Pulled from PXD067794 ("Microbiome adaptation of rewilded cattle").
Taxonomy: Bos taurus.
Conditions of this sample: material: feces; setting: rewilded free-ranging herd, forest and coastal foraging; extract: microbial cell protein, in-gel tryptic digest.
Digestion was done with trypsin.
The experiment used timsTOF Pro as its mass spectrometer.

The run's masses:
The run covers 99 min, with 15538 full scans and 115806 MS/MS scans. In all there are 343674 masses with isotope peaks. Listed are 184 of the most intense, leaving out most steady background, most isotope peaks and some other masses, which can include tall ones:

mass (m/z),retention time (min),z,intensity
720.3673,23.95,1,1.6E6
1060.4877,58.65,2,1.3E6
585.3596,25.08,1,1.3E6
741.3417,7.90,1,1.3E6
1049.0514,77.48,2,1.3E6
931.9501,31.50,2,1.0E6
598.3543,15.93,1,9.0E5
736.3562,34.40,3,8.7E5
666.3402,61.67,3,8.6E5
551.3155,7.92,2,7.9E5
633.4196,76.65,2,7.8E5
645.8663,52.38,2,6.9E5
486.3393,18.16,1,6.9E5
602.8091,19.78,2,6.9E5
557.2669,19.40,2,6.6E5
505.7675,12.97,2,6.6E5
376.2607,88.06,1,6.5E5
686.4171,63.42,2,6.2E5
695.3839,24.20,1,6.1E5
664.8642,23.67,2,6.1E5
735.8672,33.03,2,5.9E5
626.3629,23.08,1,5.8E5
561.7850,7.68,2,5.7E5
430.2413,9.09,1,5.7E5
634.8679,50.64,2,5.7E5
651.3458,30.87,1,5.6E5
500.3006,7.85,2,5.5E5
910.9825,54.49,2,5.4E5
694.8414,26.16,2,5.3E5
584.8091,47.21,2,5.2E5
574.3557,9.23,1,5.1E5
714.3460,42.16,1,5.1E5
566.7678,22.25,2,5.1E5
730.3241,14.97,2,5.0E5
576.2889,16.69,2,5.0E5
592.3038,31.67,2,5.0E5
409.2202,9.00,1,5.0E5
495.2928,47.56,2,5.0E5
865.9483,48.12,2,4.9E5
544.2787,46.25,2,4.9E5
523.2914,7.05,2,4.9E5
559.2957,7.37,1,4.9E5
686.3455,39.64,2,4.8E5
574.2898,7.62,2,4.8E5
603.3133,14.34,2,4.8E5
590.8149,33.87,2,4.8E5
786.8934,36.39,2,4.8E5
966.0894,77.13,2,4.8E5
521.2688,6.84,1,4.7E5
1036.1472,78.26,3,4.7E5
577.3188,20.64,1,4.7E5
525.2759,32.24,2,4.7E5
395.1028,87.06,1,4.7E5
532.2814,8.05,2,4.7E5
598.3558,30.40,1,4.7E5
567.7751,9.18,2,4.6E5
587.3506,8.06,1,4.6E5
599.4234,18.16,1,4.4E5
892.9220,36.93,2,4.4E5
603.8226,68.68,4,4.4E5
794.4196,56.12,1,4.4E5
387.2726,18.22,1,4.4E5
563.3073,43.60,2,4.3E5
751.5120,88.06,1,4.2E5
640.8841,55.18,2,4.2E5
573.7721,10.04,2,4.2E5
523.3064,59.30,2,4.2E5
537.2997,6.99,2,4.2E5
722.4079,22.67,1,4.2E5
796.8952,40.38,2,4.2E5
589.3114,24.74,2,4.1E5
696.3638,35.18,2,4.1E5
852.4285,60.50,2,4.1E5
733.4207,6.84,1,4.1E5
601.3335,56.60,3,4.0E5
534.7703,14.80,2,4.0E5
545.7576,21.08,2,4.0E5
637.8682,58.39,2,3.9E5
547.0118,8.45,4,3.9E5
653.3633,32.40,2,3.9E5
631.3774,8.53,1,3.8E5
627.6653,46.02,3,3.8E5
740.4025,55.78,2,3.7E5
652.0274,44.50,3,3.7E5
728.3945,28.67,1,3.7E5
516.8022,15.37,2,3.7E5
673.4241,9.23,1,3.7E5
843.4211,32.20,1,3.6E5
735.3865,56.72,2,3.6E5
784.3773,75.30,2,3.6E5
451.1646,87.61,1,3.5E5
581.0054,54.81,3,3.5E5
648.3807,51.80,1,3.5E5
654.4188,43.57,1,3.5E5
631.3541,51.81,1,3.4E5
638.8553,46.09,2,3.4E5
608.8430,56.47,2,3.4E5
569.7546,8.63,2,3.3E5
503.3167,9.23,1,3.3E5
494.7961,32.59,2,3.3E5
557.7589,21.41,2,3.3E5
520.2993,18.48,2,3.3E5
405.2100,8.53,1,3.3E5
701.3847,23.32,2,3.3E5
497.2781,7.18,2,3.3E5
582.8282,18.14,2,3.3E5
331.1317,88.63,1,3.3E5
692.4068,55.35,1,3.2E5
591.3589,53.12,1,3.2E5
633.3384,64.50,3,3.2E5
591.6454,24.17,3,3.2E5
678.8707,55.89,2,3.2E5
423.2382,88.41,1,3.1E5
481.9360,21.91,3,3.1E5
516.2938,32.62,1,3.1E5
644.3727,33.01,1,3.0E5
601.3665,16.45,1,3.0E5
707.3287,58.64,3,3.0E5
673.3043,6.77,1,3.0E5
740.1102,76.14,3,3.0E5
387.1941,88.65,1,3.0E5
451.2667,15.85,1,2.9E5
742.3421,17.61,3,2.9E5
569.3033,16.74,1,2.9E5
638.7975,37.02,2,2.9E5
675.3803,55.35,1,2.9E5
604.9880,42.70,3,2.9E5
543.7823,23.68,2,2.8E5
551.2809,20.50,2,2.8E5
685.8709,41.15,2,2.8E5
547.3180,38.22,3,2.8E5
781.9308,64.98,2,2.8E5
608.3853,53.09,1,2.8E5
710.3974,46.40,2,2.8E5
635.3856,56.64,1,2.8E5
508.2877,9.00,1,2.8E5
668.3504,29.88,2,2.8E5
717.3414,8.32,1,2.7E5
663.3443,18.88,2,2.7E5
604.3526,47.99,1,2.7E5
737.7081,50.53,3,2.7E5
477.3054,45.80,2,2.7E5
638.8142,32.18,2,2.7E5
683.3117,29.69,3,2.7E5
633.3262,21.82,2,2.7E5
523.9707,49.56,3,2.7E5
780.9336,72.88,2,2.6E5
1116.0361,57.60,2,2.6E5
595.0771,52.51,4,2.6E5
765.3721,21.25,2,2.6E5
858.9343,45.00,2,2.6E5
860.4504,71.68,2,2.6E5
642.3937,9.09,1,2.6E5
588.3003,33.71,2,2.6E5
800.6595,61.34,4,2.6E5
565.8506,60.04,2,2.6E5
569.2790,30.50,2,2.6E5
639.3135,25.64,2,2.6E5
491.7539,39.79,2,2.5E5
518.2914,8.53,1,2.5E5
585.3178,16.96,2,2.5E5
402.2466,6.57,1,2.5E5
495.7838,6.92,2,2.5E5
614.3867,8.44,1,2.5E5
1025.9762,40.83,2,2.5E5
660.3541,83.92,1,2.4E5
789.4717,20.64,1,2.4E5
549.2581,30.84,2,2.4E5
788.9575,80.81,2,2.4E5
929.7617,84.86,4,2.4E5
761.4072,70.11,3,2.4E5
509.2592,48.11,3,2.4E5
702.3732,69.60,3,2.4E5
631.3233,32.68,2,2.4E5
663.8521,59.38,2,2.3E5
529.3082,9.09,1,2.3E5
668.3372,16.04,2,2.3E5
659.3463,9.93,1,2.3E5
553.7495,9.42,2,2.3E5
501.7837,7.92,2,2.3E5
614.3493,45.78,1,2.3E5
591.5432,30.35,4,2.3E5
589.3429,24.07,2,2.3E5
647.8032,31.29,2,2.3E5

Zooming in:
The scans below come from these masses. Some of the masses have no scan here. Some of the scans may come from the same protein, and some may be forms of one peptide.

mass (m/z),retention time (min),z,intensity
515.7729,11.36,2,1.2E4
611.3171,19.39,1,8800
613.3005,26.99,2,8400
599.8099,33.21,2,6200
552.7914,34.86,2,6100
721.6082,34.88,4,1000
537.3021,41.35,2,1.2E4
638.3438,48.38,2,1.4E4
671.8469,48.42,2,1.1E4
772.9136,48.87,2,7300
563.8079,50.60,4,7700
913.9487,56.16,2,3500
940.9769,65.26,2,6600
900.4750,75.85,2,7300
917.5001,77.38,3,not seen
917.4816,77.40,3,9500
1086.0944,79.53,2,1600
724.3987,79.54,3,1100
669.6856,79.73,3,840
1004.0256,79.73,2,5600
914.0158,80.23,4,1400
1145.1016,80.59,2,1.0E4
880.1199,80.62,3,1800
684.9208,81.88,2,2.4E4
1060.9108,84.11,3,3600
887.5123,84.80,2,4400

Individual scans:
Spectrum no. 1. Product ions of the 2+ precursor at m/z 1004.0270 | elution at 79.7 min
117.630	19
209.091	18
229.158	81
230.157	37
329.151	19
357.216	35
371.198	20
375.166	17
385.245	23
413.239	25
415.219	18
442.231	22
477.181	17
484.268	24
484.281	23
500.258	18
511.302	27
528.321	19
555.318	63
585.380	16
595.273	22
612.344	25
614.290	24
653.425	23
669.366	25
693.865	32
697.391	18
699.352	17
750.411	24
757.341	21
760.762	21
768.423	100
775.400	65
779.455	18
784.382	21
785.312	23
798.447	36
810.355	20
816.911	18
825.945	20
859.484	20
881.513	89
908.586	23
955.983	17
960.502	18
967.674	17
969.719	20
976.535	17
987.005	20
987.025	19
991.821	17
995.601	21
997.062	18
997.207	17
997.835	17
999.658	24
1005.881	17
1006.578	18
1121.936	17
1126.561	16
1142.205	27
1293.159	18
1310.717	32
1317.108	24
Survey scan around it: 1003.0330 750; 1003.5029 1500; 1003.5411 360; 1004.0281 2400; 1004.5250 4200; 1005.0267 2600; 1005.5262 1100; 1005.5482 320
Possible sequences:
* LDALAAGGVLLDNYYTQPL - confident, 99%
Protein: ARSB protein (ARSB, A6QLZ3)
Ions assigned: y2 229.158, y3 357.216, internal DALA 371.198, a4 385.245, b4 413.239, b5 484.281, b6 555.318, b7 612.344, b8 669.366, b9-18 750.411, b9 768.423, y6 784.382, b10 881.513, y9 1126.561

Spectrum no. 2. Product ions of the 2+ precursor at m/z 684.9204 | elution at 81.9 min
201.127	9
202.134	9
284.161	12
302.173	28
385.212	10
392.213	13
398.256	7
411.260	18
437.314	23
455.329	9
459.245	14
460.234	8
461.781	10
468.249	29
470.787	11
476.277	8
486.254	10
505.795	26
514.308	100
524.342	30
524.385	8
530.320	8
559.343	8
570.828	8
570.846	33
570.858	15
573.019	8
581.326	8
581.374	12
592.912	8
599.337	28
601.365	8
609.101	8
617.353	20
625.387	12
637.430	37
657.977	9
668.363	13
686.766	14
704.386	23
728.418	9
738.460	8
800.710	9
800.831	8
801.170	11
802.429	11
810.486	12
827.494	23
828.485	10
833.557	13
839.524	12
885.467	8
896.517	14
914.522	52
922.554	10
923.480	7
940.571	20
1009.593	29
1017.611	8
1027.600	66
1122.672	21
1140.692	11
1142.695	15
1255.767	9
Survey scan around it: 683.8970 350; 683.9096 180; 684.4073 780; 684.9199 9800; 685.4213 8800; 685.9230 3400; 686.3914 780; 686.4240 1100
Possible sequences:
* TVTTTISPLLLIP - confident, 99%
Protein: Arachidonate 5-lipoxygenase-activating protein (ALOX5AP, Q148F2)
Ions assigned: b2 201.127, b3-18 284.161, b3 302.173, b4-18 385.212, internal ISPL 411.260, y4-18 437.314, y4 455.329, b5-18 486.254, b6-18 599.337, b6 617.353, b7 704.386, b9-18 896.517, b9 914.522, b10-18 1009.593, b10 1027.600, b11-18 1122.672, b11 1140.692

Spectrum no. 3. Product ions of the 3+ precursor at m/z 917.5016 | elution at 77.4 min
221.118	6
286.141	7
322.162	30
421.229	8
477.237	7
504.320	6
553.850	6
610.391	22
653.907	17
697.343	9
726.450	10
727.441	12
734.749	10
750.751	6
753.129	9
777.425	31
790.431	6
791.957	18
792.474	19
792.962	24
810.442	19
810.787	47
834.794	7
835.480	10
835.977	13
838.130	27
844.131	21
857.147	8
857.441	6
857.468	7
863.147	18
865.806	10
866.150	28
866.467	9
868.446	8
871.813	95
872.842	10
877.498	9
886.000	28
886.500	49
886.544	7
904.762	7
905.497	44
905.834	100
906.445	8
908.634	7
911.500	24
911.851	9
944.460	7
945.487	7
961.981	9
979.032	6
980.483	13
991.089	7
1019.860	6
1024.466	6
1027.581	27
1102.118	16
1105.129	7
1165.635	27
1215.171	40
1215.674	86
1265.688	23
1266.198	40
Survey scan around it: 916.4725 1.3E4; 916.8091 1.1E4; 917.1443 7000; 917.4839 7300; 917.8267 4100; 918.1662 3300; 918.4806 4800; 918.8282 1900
Possible sequences:
* KQDLLKPAVLLSFESTPSVFEVTTT - confident, 99%
Protein: Neutral ceramidase (ASAH2, A0A3Q1MCS9)
Ions assigned: internal STP 286.141, y3 322.162, y4 421.229, internal LSFE 477.237, b10^2 553.850, b11^2 610.391, b12^2 653.907, y6 697.343, b6 726.450, b13^2 727.441, b14^2 791.957, b15^2 835.480, b15^2 iso1 835.977, b16^2 886.000, b16^2 iso1 886.500, precursor-18^3 911.500, y9 980.483, b19^2 1027.581, b21^2 1165.635, b22^2 1215.171, b22^2 iso1 1215.674, b23^2 1265.688, b23^2 iso1 1266.198

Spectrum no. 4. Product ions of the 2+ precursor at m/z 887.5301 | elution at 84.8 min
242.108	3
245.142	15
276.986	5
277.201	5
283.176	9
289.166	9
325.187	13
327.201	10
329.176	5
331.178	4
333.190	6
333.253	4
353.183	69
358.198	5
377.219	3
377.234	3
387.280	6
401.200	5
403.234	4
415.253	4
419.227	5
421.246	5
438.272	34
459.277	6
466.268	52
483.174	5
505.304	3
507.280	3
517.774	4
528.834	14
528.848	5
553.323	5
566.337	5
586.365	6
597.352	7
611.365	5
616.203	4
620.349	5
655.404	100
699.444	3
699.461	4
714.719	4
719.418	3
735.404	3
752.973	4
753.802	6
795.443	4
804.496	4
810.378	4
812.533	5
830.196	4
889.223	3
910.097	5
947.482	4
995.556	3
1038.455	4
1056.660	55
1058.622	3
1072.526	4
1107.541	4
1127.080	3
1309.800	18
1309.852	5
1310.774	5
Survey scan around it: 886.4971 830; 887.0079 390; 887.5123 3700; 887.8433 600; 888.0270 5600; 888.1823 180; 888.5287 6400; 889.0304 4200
Possible sequences: unassigned

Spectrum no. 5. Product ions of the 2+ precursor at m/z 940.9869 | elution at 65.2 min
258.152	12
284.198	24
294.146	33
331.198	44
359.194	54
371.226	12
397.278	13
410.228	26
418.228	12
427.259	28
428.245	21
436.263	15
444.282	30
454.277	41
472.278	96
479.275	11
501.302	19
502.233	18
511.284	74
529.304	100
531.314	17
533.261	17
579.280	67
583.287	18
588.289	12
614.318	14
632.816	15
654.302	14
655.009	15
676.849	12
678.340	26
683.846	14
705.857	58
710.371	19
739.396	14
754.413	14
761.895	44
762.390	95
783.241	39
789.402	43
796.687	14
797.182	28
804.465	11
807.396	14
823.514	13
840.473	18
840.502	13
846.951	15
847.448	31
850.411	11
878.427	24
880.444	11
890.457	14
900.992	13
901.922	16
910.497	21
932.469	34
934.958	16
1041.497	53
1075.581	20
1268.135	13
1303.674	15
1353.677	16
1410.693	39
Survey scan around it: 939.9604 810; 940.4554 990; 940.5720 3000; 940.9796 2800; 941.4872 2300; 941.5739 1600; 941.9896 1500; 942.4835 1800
Possible sequences:
* TSGLLGPTLYAEVGDIM[Oxidation]K - confident, 99%
Protein: Coagulation factor V (F5, Q28107)
Ions assigned: internal GLL 284.198, y2 294.146, a4 331.198, b4 359.194, internal SGLL 371.226, a5 444.282, b5 472.278, a6 501.302, b6-18 511.284, b6 529.304, y5 579.280, y12^2 676.849, y6 678.340, y14^2 761.895, y7 807.396, b9 840.473, y16^2 846.951, y16^2 iso1 847.448, y8 878.427, y17^2 890.457, precursor-17^2 932.469, y9 1041.497

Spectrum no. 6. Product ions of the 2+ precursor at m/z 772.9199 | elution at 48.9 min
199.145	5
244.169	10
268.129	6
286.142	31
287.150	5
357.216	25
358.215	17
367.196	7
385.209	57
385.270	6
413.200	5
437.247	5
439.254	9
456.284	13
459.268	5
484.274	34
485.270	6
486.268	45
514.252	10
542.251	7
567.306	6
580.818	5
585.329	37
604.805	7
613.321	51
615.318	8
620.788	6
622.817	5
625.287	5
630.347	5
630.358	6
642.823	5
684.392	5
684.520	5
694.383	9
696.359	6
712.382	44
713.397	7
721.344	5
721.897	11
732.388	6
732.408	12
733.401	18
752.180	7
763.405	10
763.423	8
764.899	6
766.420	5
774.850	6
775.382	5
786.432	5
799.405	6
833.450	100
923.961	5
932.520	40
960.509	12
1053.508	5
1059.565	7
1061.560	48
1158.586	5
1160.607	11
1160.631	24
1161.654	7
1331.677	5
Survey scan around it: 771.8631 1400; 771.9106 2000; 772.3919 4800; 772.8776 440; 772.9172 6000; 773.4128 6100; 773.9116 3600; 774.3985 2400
Possible sequences:
* VGEVVEVTFVGANPK - confident, 99%
Protein: Neutral ceramidase (ASAH2, A0A3Q1MCS9)
Ions assigned: internal VV 199.145, y2 244.169, b3-18 268.129, b3 286.142, a4 357.216, y3 358.215, b4-18 367.196, b4 385.209, a5 456.284, b5 484.274, y5 486.268, y11^2 580.818, y6 585.329, b6 613.321, y12^2 630.358, a7 684.392, b7-18 694.383, b7 712.382, y7 732.408, y8 833.450, y9 932.520, b9 960.509, b10 1059.565, y10 1061.560, y11 1160.631

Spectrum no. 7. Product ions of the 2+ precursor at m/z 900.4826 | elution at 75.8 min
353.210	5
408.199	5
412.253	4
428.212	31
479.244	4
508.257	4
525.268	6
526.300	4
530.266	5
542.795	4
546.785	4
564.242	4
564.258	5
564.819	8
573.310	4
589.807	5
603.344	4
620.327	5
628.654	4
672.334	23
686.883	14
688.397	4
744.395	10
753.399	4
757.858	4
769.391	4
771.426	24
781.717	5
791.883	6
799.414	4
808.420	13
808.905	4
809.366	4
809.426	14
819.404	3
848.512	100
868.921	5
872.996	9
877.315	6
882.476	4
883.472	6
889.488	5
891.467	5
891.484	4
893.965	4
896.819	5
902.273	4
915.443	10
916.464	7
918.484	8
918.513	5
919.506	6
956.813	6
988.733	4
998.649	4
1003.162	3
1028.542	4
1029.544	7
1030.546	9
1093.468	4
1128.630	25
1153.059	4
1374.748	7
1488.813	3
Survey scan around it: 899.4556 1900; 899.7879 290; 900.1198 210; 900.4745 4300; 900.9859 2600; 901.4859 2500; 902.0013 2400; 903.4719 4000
Possible sequences:
* LAQDPFPLFPGEVLEK - confident, 99%
Protein: Major vault protein (MVP, Q3SYU9)
Ions assigned: b4 428.212, b5 525.268, y10^2 564.819, b6 672.334, y12^2 686.883, y13^2 744.395, b7 769.391, y7 771.426, y14-18^2 799.414, y14^2 808.420, b8 882.476, precursor-18^2 891.484, y8 918.484, b9 1029.544, b9 iso1 1030.546, y10 1128.630

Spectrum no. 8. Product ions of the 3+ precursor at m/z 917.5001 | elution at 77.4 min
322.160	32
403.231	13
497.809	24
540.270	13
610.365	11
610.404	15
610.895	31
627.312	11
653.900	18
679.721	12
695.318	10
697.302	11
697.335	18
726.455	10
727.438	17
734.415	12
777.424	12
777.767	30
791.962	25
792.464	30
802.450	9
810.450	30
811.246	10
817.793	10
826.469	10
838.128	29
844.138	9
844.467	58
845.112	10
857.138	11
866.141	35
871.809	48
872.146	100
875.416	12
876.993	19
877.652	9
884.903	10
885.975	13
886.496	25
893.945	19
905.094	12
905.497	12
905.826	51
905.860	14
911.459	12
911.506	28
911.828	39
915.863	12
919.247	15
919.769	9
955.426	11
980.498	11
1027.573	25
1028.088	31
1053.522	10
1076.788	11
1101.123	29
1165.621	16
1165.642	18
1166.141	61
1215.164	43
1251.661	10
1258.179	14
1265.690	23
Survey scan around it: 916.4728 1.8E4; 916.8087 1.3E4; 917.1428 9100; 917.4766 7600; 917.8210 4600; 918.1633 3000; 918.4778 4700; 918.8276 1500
Same precursor as scan 3 and at about the same time. Shared peaks include scan 3's b14^2, b19^2, b21^2, b22^2, b23^2, y3, y6 and y9.
Possible sequences:
* KQDLLKPAVLLSFESTPSVFEVTTT - fairly confident, 90%
Protein: Neutral ceramidase (ASAH2, A0A3Q1MCS9)
Ions assigned: y3 322.160, b11^2 610.404, b12^2 653.900, y6 697.335, b6 726.455, b13^2 727.438, b14^2 791.962, b14^2 iso1 792.464, b15-18^2 826.469, b16-18^2 876.993, precursor-18^3 911.506, precursor-17^3 911.828, y9 980.498, b19^2 1027.573, b20^2 1101.123, b21^2 1165.642, b22^2 1215.164, b23^2 1265.690

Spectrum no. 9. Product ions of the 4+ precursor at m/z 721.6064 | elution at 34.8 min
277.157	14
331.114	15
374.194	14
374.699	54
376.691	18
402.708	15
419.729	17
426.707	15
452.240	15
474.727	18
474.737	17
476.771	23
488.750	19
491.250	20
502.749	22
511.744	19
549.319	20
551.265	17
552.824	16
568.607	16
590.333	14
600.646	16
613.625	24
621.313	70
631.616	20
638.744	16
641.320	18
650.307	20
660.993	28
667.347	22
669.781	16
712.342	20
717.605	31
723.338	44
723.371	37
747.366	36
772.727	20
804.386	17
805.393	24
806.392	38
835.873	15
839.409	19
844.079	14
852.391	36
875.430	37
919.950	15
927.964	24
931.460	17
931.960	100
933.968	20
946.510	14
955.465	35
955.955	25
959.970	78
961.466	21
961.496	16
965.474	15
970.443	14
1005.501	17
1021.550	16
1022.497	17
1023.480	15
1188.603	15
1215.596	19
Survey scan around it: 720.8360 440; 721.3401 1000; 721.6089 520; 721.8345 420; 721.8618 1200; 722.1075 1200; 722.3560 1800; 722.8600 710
Possible sequences:
* FKQMTEALGPSTIRDM[Dioxidation]AVAGPEM[Oxidation]QVK - doubtful, 20%
* FKQM[Dioxidation]TEALGPSTIRDMAVAGPEM[Oxidation]QVK - doubtful, 15%
Protein: Major vault protein (MVP, Q3SYU9), if the peptide is right
Ions assigned (top candidate): y6^2 374.194, b16^3 613.625, y5 650.307, y6 747.366, y7 804.386, y8 875.430, b16^2 919.950, b8-18 931.460, b17^2 955.465

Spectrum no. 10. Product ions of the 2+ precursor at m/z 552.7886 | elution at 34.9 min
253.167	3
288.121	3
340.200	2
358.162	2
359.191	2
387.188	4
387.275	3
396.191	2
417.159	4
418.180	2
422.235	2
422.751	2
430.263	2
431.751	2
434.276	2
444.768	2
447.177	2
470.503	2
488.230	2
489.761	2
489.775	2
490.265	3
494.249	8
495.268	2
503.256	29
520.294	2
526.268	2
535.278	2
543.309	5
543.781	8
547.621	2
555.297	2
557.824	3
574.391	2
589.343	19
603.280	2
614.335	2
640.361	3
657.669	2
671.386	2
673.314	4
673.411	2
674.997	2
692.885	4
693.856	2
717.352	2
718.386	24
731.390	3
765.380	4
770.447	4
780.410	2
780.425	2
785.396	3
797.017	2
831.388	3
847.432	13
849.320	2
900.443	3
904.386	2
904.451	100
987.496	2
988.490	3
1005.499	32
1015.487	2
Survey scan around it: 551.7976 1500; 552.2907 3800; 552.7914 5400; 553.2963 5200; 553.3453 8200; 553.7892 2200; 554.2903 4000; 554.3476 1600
Possible sequences:
* VTGEEW[Oxidation]LVR - fairly confident, 90%
Protein: Major vault protein (MVP, Q3SYU9)
Ions assigned: internal TGE 288.121, a4 359.191, b4 387.188, y3 387.275, internal TGEE 417.159, y8-18^2 494.249, y8^2 503.256, precursor-18^2 543.781, y4 589.343, y5 718.386, b7 831.388, y6 847.432, y7 904.451, y8-18 987.496, y8 1005.499

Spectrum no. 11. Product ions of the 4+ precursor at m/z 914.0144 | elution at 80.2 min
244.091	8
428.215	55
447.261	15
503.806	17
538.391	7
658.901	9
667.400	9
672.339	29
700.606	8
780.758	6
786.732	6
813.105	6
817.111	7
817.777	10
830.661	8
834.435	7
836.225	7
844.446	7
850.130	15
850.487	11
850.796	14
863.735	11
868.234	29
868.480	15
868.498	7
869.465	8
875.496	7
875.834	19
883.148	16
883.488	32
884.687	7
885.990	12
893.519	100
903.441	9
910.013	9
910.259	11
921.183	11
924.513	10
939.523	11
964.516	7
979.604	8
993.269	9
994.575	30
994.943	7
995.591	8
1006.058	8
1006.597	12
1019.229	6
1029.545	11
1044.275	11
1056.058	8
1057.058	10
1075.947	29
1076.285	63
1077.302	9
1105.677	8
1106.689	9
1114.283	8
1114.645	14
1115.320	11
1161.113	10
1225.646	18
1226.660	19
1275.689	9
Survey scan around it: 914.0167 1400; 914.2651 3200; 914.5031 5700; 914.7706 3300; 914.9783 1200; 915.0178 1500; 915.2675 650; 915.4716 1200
Relative to scan 7, this peptide measures about 1853.08 Da heavier. The peaks in common include that scan's b4, b6 and b9.
Possible sequences:
* LAQDPFPLFPGEVLEKDITPLQVVLPNTALHLK - fairly confident, 90%
Protein: Major vault protein (MVP, Q3SYU9)
Ions assigned: b4 428.215, y8^2 447.261, y9^2 503.806, y18^3 667.400, b6 672.339, y24^3 875.496, y24^3 iso1 875.834, y8 893.519, y25^3 924.513, y27^3 994.575, y9 1006.597, b9 1029.545, b19^2 1056.058, y29^3 1075.947, y29^3 iso1 1076.285, y10 1105.677, y10 iso1 1106.689, y30^3 1114.283, b21^2 1161.113

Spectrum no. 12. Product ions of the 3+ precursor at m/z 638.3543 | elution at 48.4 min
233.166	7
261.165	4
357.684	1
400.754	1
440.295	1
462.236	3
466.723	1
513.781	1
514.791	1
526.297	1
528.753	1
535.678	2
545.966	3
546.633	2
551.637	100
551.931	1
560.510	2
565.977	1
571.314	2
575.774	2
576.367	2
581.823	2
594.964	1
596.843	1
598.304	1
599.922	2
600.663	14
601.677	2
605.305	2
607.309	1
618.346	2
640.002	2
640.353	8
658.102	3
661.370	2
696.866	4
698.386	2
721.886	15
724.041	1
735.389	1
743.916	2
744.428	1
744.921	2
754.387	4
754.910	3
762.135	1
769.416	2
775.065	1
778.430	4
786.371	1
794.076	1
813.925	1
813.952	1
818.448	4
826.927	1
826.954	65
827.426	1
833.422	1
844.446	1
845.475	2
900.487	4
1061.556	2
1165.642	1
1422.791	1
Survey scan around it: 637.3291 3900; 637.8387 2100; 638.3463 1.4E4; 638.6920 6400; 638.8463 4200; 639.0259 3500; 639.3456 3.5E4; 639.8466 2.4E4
Possible sequences:
* IFELVDSSPRQGIIPNK - fairly confident, 85%
Protein: Serine/threonine-protein kinase greatwall (MASTL, E1BFR5)
Ions assigned: a2 233.166, y15^3 551.637, y16^3 600.663, b13^2 721.886, b14-18^2 769.416, b14^2 778.430, b15-17^2 818.448, b15^2 826.954, y16^2 900.487

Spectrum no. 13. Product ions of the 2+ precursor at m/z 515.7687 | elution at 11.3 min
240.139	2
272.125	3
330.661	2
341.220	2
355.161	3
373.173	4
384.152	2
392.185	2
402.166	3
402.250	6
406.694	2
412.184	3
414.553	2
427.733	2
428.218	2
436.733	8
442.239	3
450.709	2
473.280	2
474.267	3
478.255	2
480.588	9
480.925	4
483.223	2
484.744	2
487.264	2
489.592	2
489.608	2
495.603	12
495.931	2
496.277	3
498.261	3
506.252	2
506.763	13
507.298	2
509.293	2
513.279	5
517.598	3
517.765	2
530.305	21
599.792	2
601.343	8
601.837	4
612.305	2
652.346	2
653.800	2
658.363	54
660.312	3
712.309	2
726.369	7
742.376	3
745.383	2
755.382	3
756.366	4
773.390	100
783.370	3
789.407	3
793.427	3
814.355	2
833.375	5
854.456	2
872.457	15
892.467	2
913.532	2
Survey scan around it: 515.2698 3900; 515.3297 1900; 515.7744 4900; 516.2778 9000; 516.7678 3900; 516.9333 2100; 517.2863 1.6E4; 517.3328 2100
Possible sequences:
* GTVDGAQINR - confident, 99%
Protein: Neutral ceramidase (ASAH2, A0A3Q1MCS9)
Ions assigned: b3-18 240.139, internal VDG 272.125, b4-18 355.161, b4 373.173, y3 402.250, b5-18 412.184, y8-18^2 427.733, y8-17^2 428.218, y8^2 436.733, y9-18^2 478.255, b6-18 483.223, y9^2 487.264, precursor-18^2 506.763, y4-17 513.279, y4 530.305, y5 601.343, y6 658.363, b8 742.376, y7-18 755.382, y7-17 756.366, y7 773.390, y8-18 854.456, y8 872.457

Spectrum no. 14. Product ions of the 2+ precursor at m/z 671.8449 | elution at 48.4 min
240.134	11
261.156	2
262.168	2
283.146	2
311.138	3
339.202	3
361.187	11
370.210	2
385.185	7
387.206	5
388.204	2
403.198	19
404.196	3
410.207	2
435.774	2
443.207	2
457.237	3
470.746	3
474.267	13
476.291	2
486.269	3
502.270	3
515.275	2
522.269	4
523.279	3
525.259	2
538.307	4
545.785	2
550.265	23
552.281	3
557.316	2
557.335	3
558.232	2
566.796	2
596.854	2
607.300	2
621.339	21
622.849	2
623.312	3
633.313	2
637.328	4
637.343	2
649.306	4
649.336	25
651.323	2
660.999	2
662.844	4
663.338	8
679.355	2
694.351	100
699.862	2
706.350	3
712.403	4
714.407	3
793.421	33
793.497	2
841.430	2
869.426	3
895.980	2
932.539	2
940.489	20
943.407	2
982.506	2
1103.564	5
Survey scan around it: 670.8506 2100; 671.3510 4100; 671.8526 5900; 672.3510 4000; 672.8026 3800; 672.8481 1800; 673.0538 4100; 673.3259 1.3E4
Possible sequences:
* [Gln->pyro-Glu]-QKYFVGYLGER - confident, 99%
Protein: Arachidonate 5-lipoxygenase-activating protein (ALOX5AP, Q148F2)
Ions assigned: b2 240.134, internal YF-28 283.146, internal YF 311.138, y3 361.187, b3-18 385.185, y7-18^2 388.204, b3 403.198, internal YFV 410.207, y4-17 457.237, y8^2 470.746, y4 474.267, a4 522.269, b4 550.265, y9^2 552.281, a5 621.339, y5 637.328, b5 649.336, precursor-18^2 662.844, precursor-17^2 663.338, y6 694.351, b6 706.350, y7 793.421, a7 841.430, b7 869.426, y8 940.489, b8 982.506, y9 1103.564

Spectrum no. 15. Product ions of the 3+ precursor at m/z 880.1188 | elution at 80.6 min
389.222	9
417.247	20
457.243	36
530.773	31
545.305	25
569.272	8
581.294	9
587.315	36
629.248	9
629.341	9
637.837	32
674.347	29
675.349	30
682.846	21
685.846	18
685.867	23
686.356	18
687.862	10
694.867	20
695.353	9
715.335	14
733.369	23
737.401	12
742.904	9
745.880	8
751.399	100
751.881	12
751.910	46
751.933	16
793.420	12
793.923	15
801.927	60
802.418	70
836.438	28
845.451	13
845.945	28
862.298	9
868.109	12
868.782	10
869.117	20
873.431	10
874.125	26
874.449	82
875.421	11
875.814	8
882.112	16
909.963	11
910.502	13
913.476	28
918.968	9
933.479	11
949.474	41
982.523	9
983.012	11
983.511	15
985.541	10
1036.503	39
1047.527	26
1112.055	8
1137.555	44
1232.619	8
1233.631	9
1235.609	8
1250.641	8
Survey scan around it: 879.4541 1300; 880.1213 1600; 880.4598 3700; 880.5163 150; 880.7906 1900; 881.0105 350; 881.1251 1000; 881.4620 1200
Possible sequences:
* GRSDADLVVFLTNLTSFQEQLER - confident, 99%
Protein: 2'-5' oligoadenylate synthase (OAS1Y, F1MV66)
Ions assigned: y3 417.247, b9^2 457.243, b10^2 530.773, y4 545.305, y9^2 569.272, b11^2 587.315, b12^2 637.837, y5 674.347, y11^2 682.846, b13-18^2 685.867, b13-17^2 686.356, b13^2 694.867, b7 715.335, y12^2 733.369, b14-17^2 742.904, b14^2 751.399, b15-17^2 793.420, b15-17^2 iso1 793.923, b15^2 801.927, y6 802.418, b16-18^2 836.438, b16^2 845.451, precursor-18^3 874.125, precursor-17^3 874.449, b17-18^2 909.963, b9 913.476, b17^2 918.968, y7 949.474, b18^2 983.012, b18^2 iso1 983.511, y8 1036.503, b19^2 1047.527, y9 1137.555, b22^2 1232.619, y10-17 1233.631, y10 1250.641

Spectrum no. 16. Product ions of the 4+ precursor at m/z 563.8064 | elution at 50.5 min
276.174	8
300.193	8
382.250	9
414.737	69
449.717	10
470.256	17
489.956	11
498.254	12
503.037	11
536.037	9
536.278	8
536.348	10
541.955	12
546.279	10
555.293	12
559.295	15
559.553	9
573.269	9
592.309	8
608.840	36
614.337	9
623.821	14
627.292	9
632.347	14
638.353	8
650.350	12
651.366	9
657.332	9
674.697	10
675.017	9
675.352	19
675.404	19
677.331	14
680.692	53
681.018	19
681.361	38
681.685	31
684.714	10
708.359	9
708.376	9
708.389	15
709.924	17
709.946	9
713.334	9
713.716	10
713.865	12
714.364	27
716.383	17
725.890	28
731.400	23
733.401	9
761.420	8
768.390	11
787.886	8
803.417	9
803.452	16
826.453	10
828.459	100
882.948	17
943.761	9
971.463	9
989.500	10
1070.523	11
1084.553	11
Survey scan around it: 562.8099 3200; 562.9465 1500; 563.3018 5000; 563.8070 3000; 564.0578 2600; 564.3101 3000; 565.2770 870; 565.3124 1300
Possible sequences:
* LVFKGEQSFFLQPGEKLER - confident, 99%
Protein: Major vault protein (MVP, Q3SYU9)
Ions assigned: internal FK 276.174, y7^2 414.737, y8-17^2 470.256, precursor-18^4 559.295, precursor-17^4 559.553, b10^2 592.309, y10^2 608.840, b17^3 650.350, y17^3 680.692, y18^3 713.716, y6-17 714.364, y12^2 725.890, y6 731.400, b13^2 761.420, y7 828.459, y15^2 882.948

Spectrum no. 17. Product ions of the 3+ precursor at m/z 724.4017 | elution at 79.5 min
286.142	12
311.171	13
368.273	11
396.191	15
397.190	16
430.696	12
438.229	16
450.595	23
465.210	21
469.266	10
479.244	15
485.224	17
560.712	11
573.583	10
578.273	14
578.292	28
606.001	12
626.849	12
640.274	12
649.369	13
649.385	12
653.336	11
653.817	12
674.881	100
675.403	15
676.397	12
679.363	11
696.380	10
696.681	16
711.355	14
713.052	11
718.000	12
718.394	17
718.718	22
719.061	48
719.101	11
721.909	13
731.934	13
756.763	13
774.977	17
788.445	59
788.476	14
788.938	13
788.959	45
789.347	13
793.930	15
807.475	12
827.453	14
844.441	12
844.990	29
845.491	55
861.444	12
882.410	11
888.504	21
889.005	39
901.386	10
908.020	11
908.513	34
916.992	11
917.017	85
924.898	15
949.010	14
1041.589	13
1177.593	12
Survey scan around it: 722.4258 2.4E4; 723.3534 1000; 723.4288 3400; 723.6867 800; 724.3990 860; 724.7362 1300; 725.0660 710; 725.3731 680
Possible sequences:
* [Gln->pyro-Glu]-QGGLGSINIPLLADLNHQISK - fairly confident, 90%
Protein: Peroxiredoxin-4 (PRDX4, Q9BGI2)
Ions assigned: b5 396.191, b6-18 465.210, b7-18 578.292, y12^2 674.881, precursor-18^3 718.394, precursor-17^3 718.718, y14^2 788.445, y15^2 844.990, y15^2 iso1 845.491, y16^2 888.504, y16^2 iso1 889.005, y17^2 917.017

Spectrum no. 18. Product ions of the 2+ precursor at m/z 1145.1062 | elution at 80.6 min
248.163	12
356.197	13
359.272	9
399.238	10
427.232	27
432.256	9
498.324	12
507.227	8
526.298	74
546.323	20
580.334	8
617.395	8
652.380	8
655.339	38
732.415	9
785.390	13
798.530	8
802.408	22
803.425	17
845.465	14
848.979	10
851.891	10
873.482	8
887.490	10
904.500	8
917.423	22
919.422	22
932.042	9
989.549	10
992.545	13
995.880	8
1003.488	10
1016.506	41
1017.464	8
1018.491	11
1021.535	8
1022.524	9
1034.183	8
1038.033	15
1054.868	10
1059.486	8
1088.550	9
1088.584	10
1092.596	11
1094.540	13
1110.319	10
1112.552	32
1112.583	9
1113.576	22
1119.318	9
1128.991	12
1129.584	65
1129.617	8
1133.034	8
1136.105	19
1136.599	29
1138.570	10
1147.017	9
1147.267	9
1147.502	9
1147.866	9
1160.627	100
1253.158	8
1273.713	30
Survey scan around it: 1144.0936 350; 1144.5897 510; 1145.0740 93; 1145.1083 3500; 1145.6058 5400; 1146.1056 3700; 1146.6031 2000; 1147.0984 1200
Possible sequences:
* LNQAVEFDVLPAFDALGQLTK - confident, 99%
Protein: 2'-5' oligoadenylate synthase (OAS1Y, F1MV66)
Ions assigned: y2 248.163, b3 356.197, a4 399.238, b4 427.232, b5 526.298, y5 546.323, b6 655.339, b7-17 785.390, b7 802.408, y8 845.465, b8 917.423, y9 992.545, b9 1016.506, y19-18^2 1022.524, y20^2 1088.584, b10-17 1112.552, b10 1129.584, precursor-18^2 1136.105, precursor-17^2 1136.599, y11 1160.627, y12 1273.713

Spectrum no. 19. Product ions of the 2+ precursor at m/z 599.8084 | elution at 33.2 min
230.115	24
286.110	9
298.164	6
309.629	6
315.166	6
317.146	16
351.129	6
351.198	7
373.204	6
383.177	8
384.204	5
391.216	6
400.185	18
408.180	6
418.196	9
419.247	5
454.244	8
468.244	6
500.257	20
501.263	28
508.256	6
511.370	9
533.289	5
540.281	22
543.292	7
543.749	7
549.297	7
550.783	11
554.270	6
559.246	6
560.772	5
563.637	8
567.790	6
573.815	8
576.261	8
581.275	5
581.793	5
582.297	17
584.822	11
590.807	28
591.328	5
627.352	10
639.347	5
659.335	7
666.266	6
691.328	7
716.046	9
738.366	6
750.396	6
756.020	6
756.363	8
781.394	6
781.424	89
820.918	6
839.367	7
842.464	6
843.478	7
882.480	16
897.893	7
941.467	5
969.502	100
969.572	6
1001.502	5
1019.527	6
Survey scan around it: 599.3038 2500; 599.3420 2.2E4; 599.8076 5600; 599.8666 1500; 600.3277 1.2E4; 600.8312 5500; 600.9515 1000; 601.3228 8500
Possible sequences:
* TQSTPGYIFGK - confident, 99%
Protein: Arachidonate 5-lipoxygenase-activating protein (ALOX5AP, Q148F2)
Ions assigned: b2 230.115, b3 317.146, y3 351.198, y7^2 391.216, b4-18 400.185, b4 418.196, y10-18^2 540.281, precursor-18^2 590.807, y5 627.352, y7 781.424, y8 882.480, y9 969.502

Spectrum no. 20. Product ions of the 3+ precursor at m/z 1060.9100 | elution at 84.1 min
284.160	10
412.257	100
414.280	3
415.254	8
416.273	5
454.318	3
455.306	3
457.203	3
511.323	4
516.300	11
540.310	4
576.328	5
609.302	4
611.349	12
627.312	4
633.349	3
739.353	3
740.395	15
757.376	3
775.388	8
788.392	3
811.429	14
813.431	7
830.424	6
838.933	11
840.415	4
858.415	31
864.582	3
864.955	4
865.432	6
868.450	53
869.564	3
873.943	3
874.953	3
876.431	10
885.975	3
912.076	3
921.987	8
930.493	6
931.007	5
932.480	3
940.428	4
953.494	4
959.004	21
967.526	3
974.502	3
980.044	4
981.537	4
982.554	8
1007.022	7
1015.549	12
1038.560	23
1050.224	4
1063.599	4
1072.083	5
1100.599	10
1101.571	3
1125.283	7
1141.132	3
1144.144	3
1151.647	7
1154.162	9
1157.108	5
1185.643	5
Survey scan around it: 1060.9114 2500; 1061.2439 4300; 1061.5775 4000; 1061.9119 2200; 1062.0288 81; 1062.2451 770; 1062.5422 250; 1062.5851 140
Possible sequences:
* STLITDGSTPINLFNTALGLLGLGAEAQPPAK - fairly confident, 90%
Protein: Major vault protein (MVP, Q3SYU9)
Ions assigned: b3-18 284.160, y4 412.257, b4 415.254, b5 516.300, y5 540.310, y12^2 576.328, y6 611.349, y7 740.395, b8-18 757.376, b8 775.388, y8 811.429, b9-18 858.415, y9 868.450, b9 876.431, y10 981.537, y20-17^2 982.554, y11 1038.560, y23-18^2 1144.144, y12 1151.647

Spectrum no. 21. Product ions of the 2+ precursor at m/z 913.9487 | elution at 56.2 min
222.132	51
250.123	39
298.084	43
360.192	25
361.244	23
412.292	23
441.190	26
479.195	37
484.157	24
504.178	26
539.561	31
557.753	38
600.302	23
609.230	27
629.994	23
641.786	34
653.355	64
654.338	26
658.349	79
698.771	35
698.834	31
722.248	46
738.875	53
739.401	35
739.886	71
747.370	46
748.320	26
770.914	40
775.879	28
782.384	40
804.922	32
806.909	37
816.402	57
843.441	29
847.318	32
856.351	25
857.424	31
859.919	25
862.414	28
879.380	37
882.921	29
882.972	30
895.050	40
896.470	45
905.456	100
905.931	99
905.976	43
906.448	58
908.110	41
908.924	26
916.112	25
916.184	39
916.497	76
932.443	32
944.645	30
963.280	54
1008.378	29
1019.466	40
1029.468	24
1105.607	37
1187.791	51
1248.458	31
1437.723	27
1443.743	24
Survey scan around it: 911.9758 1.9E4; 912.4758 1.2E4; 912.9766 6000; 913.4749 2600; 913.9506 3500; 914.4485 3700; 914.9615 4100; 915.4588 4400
Possible sequences:
* NYNSENPIIEEYLTK - fairly confident, 90%
Protein: 2'-5' oligoadenylate synthase (OAS1Y, F1MV66)
Ions assigned: a2 250.123, y3 361.244, b4 479.195, y5 653.355, y6 782.384, y9 1105.607

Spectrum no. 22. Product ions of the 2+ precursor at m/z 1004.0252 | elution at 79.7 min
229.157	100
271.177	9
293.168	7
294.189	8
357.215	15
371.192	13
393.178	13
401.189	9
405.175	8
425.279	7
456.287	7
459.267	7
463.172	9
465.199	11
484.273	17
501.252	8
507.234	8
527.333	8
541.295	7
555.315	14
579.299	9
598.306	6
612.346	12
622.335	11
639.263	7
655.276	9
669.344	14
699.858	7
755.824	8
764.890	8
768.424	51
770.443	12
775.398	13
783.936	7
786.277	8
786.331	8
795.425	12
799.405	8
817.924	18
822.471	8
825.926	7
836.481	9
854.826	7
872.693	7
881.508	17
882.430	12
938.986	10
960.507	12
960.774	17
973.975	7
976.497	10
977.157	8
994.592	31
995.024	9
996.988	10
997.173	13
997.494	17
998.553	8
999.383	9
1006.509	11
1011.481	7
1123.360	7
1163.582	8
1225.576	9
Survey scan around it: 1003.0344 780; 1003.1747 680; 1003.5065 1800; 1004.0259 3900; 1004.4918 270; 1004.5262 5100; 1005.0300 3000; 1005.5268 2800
Same precursor as scan 1 and at about the same time. Shared peaks include scan 1's b5, b6, b7, b9, b10, y2 and y3.
Possible sequences:
* LDALAAGGVLLDNYYTQPL - confident, 98%
Protein: ARSB protein (ARSB, A6QLZ3)
Ions assigned: y2 229.157, y3 357.215, internal DALA 371.192, internal YTQ 393.178, b5 484.273, b6 555.315, b7 612.346, b8 669.344, b9 768.424, b10 881.508, b11 994.592, precursor-18^2 995.024

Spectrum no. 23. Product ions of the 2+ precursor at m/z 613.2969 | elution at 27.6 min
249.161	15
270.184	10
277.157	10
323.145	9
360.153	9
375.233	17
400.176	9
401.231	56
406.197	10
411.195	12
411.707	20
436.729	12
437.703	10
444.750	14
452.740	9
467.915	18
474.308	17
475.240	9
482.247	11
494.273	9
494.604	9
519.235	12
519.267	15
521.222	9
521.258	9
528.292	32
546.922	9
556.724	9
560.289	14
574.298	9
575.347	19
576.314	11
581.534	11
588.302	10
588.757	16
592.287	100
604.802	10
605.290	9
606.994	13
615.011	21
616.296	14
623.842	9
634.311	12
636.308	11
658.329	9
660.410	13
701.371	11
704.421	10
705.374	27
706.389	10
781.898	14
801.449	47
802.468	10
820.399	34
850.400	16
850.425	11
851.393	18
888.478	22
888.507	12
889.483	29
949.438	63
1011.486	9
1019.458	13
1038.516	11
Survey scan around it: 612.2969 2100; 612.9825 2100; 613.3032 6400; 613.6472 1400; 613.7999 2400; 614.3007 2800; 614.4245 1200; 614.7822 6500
Possible sequences:
* YLEDIAAQM[Oxidation]R - confident, 99%
Protein: ATP-dependent 6-phosphofructokinase (PFKP, E1BCW3)
Ions assigned: a2 249.161, b2 277.157, b3 406.197, b4 521.222, y4 521.258, y5-64 528.292, y5 592.287, b5-18 616.296, b5 634.311, y6 705.374, y7 820.399, y8 949.438

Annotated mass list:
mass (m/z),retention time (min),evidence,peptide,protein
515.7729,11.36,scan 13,GTVDGAQINR,ASAH2
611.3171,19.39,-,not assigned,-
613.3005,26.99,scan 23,YLEDIAAQM[Oxidation]R,PFKP
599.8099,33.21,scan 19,TQSTPGYIFGK,ALOX5AP
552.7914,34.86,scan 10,VTGEEW[Oxidation]LVR,MVP
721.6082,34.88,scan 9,FKQMTEALGPSTIRDM[Dioxidation]AVAGPEM[Oxidation]QVK (only a guess),"MVP, if the peptide is right"
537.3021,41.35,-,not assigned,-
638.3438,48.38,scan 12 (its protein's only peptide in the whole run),IFELVDSSPRQGIIPNK,MASTL (rests on one peptide)
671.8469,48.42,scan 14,[Gln->pyro-Glu]-QKYFVGYLGER,ALOX5AP
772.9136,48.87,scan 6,VGEVVEVTFVGANPK,ASAH2
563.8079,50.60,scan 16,LVFKGEQSFFLQPGEKLER,MVP
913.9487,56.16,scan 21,NYNSENPIIEEYLTK,OAS1Y
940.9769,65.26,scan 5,TSGLLGPTLYAEVGDIM[Oxidation]K,F5
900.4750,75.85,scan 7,LAQDPFPLFPGEVLEK,MVP
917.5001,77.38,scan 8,KQDLLKPAVLLSFESTPSVFEVTTT,ASAH2
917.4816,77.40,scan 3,KQDLLKPAVLLSFESTPSVFEVTTT,ASAH2
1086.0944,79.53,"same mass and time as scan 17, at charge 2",[Gln->pyro-Glu]-QGGLGSINIPLLADLNHQISK,PRDX4
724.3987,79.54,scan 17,[Gln->pyro-Glu]-QGGLGSINIPLLADLNHQISK,PRDX4
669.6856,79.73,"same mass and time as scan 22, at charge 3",LDALAAGGVLLDNYYTQPL,ARSB
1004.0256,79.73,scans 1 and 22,LDALAAGGVLLDNYYTQPL,ARSB
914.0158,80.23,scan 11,LAQDPFPLFPGEVLEKDITPLQVVLPNTALHLK,MVP
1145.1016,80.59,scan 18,LNQAVEFDVLPAFDALGQLTK,OAS1Y
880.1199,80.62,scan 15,GRSDADLVVFLTNLTSFQEQLER,OAS1Y
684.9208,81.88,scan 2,TVTTTISPLLLIP,ALOX5AP
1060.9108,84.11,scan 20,STLITDGSTPINLFNTALGLLGLGAEAQPPAK,MVP
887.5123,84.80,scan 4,not assigned,-

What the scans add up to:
- Scans 2, 14 and 19: 3 peptides of Arachidonate 5-lipoxygenase-activating protein (ALOX5AP, Q148F2). These scans cover residues 95-116 and 149-161 of its 161 residues.
- Scans 3, 6, 8 and 13: 3 peptides of Neutral ceramidase (ASAH2, A0A3Q1MCS9). These scans cover residues 243-252, 663-677 and 751-775 of its 776 residues.
- Scans 7, 10, 11, 16 and 20: 5 peptides of Major vault protein (MVP, Q3SYU9). These scans cover residues 92-124, 191-199, 300-318 and 829-860 of its 890 residues. Scan 9 may belong here too.
- Scans 15, 18 and 21: 3 peptides of 2'-5' oligoadenylate synthase (OAS1Y, F1MV66). These scans cover residues 71-93, 140-160 and 275-289 of its 389 residues.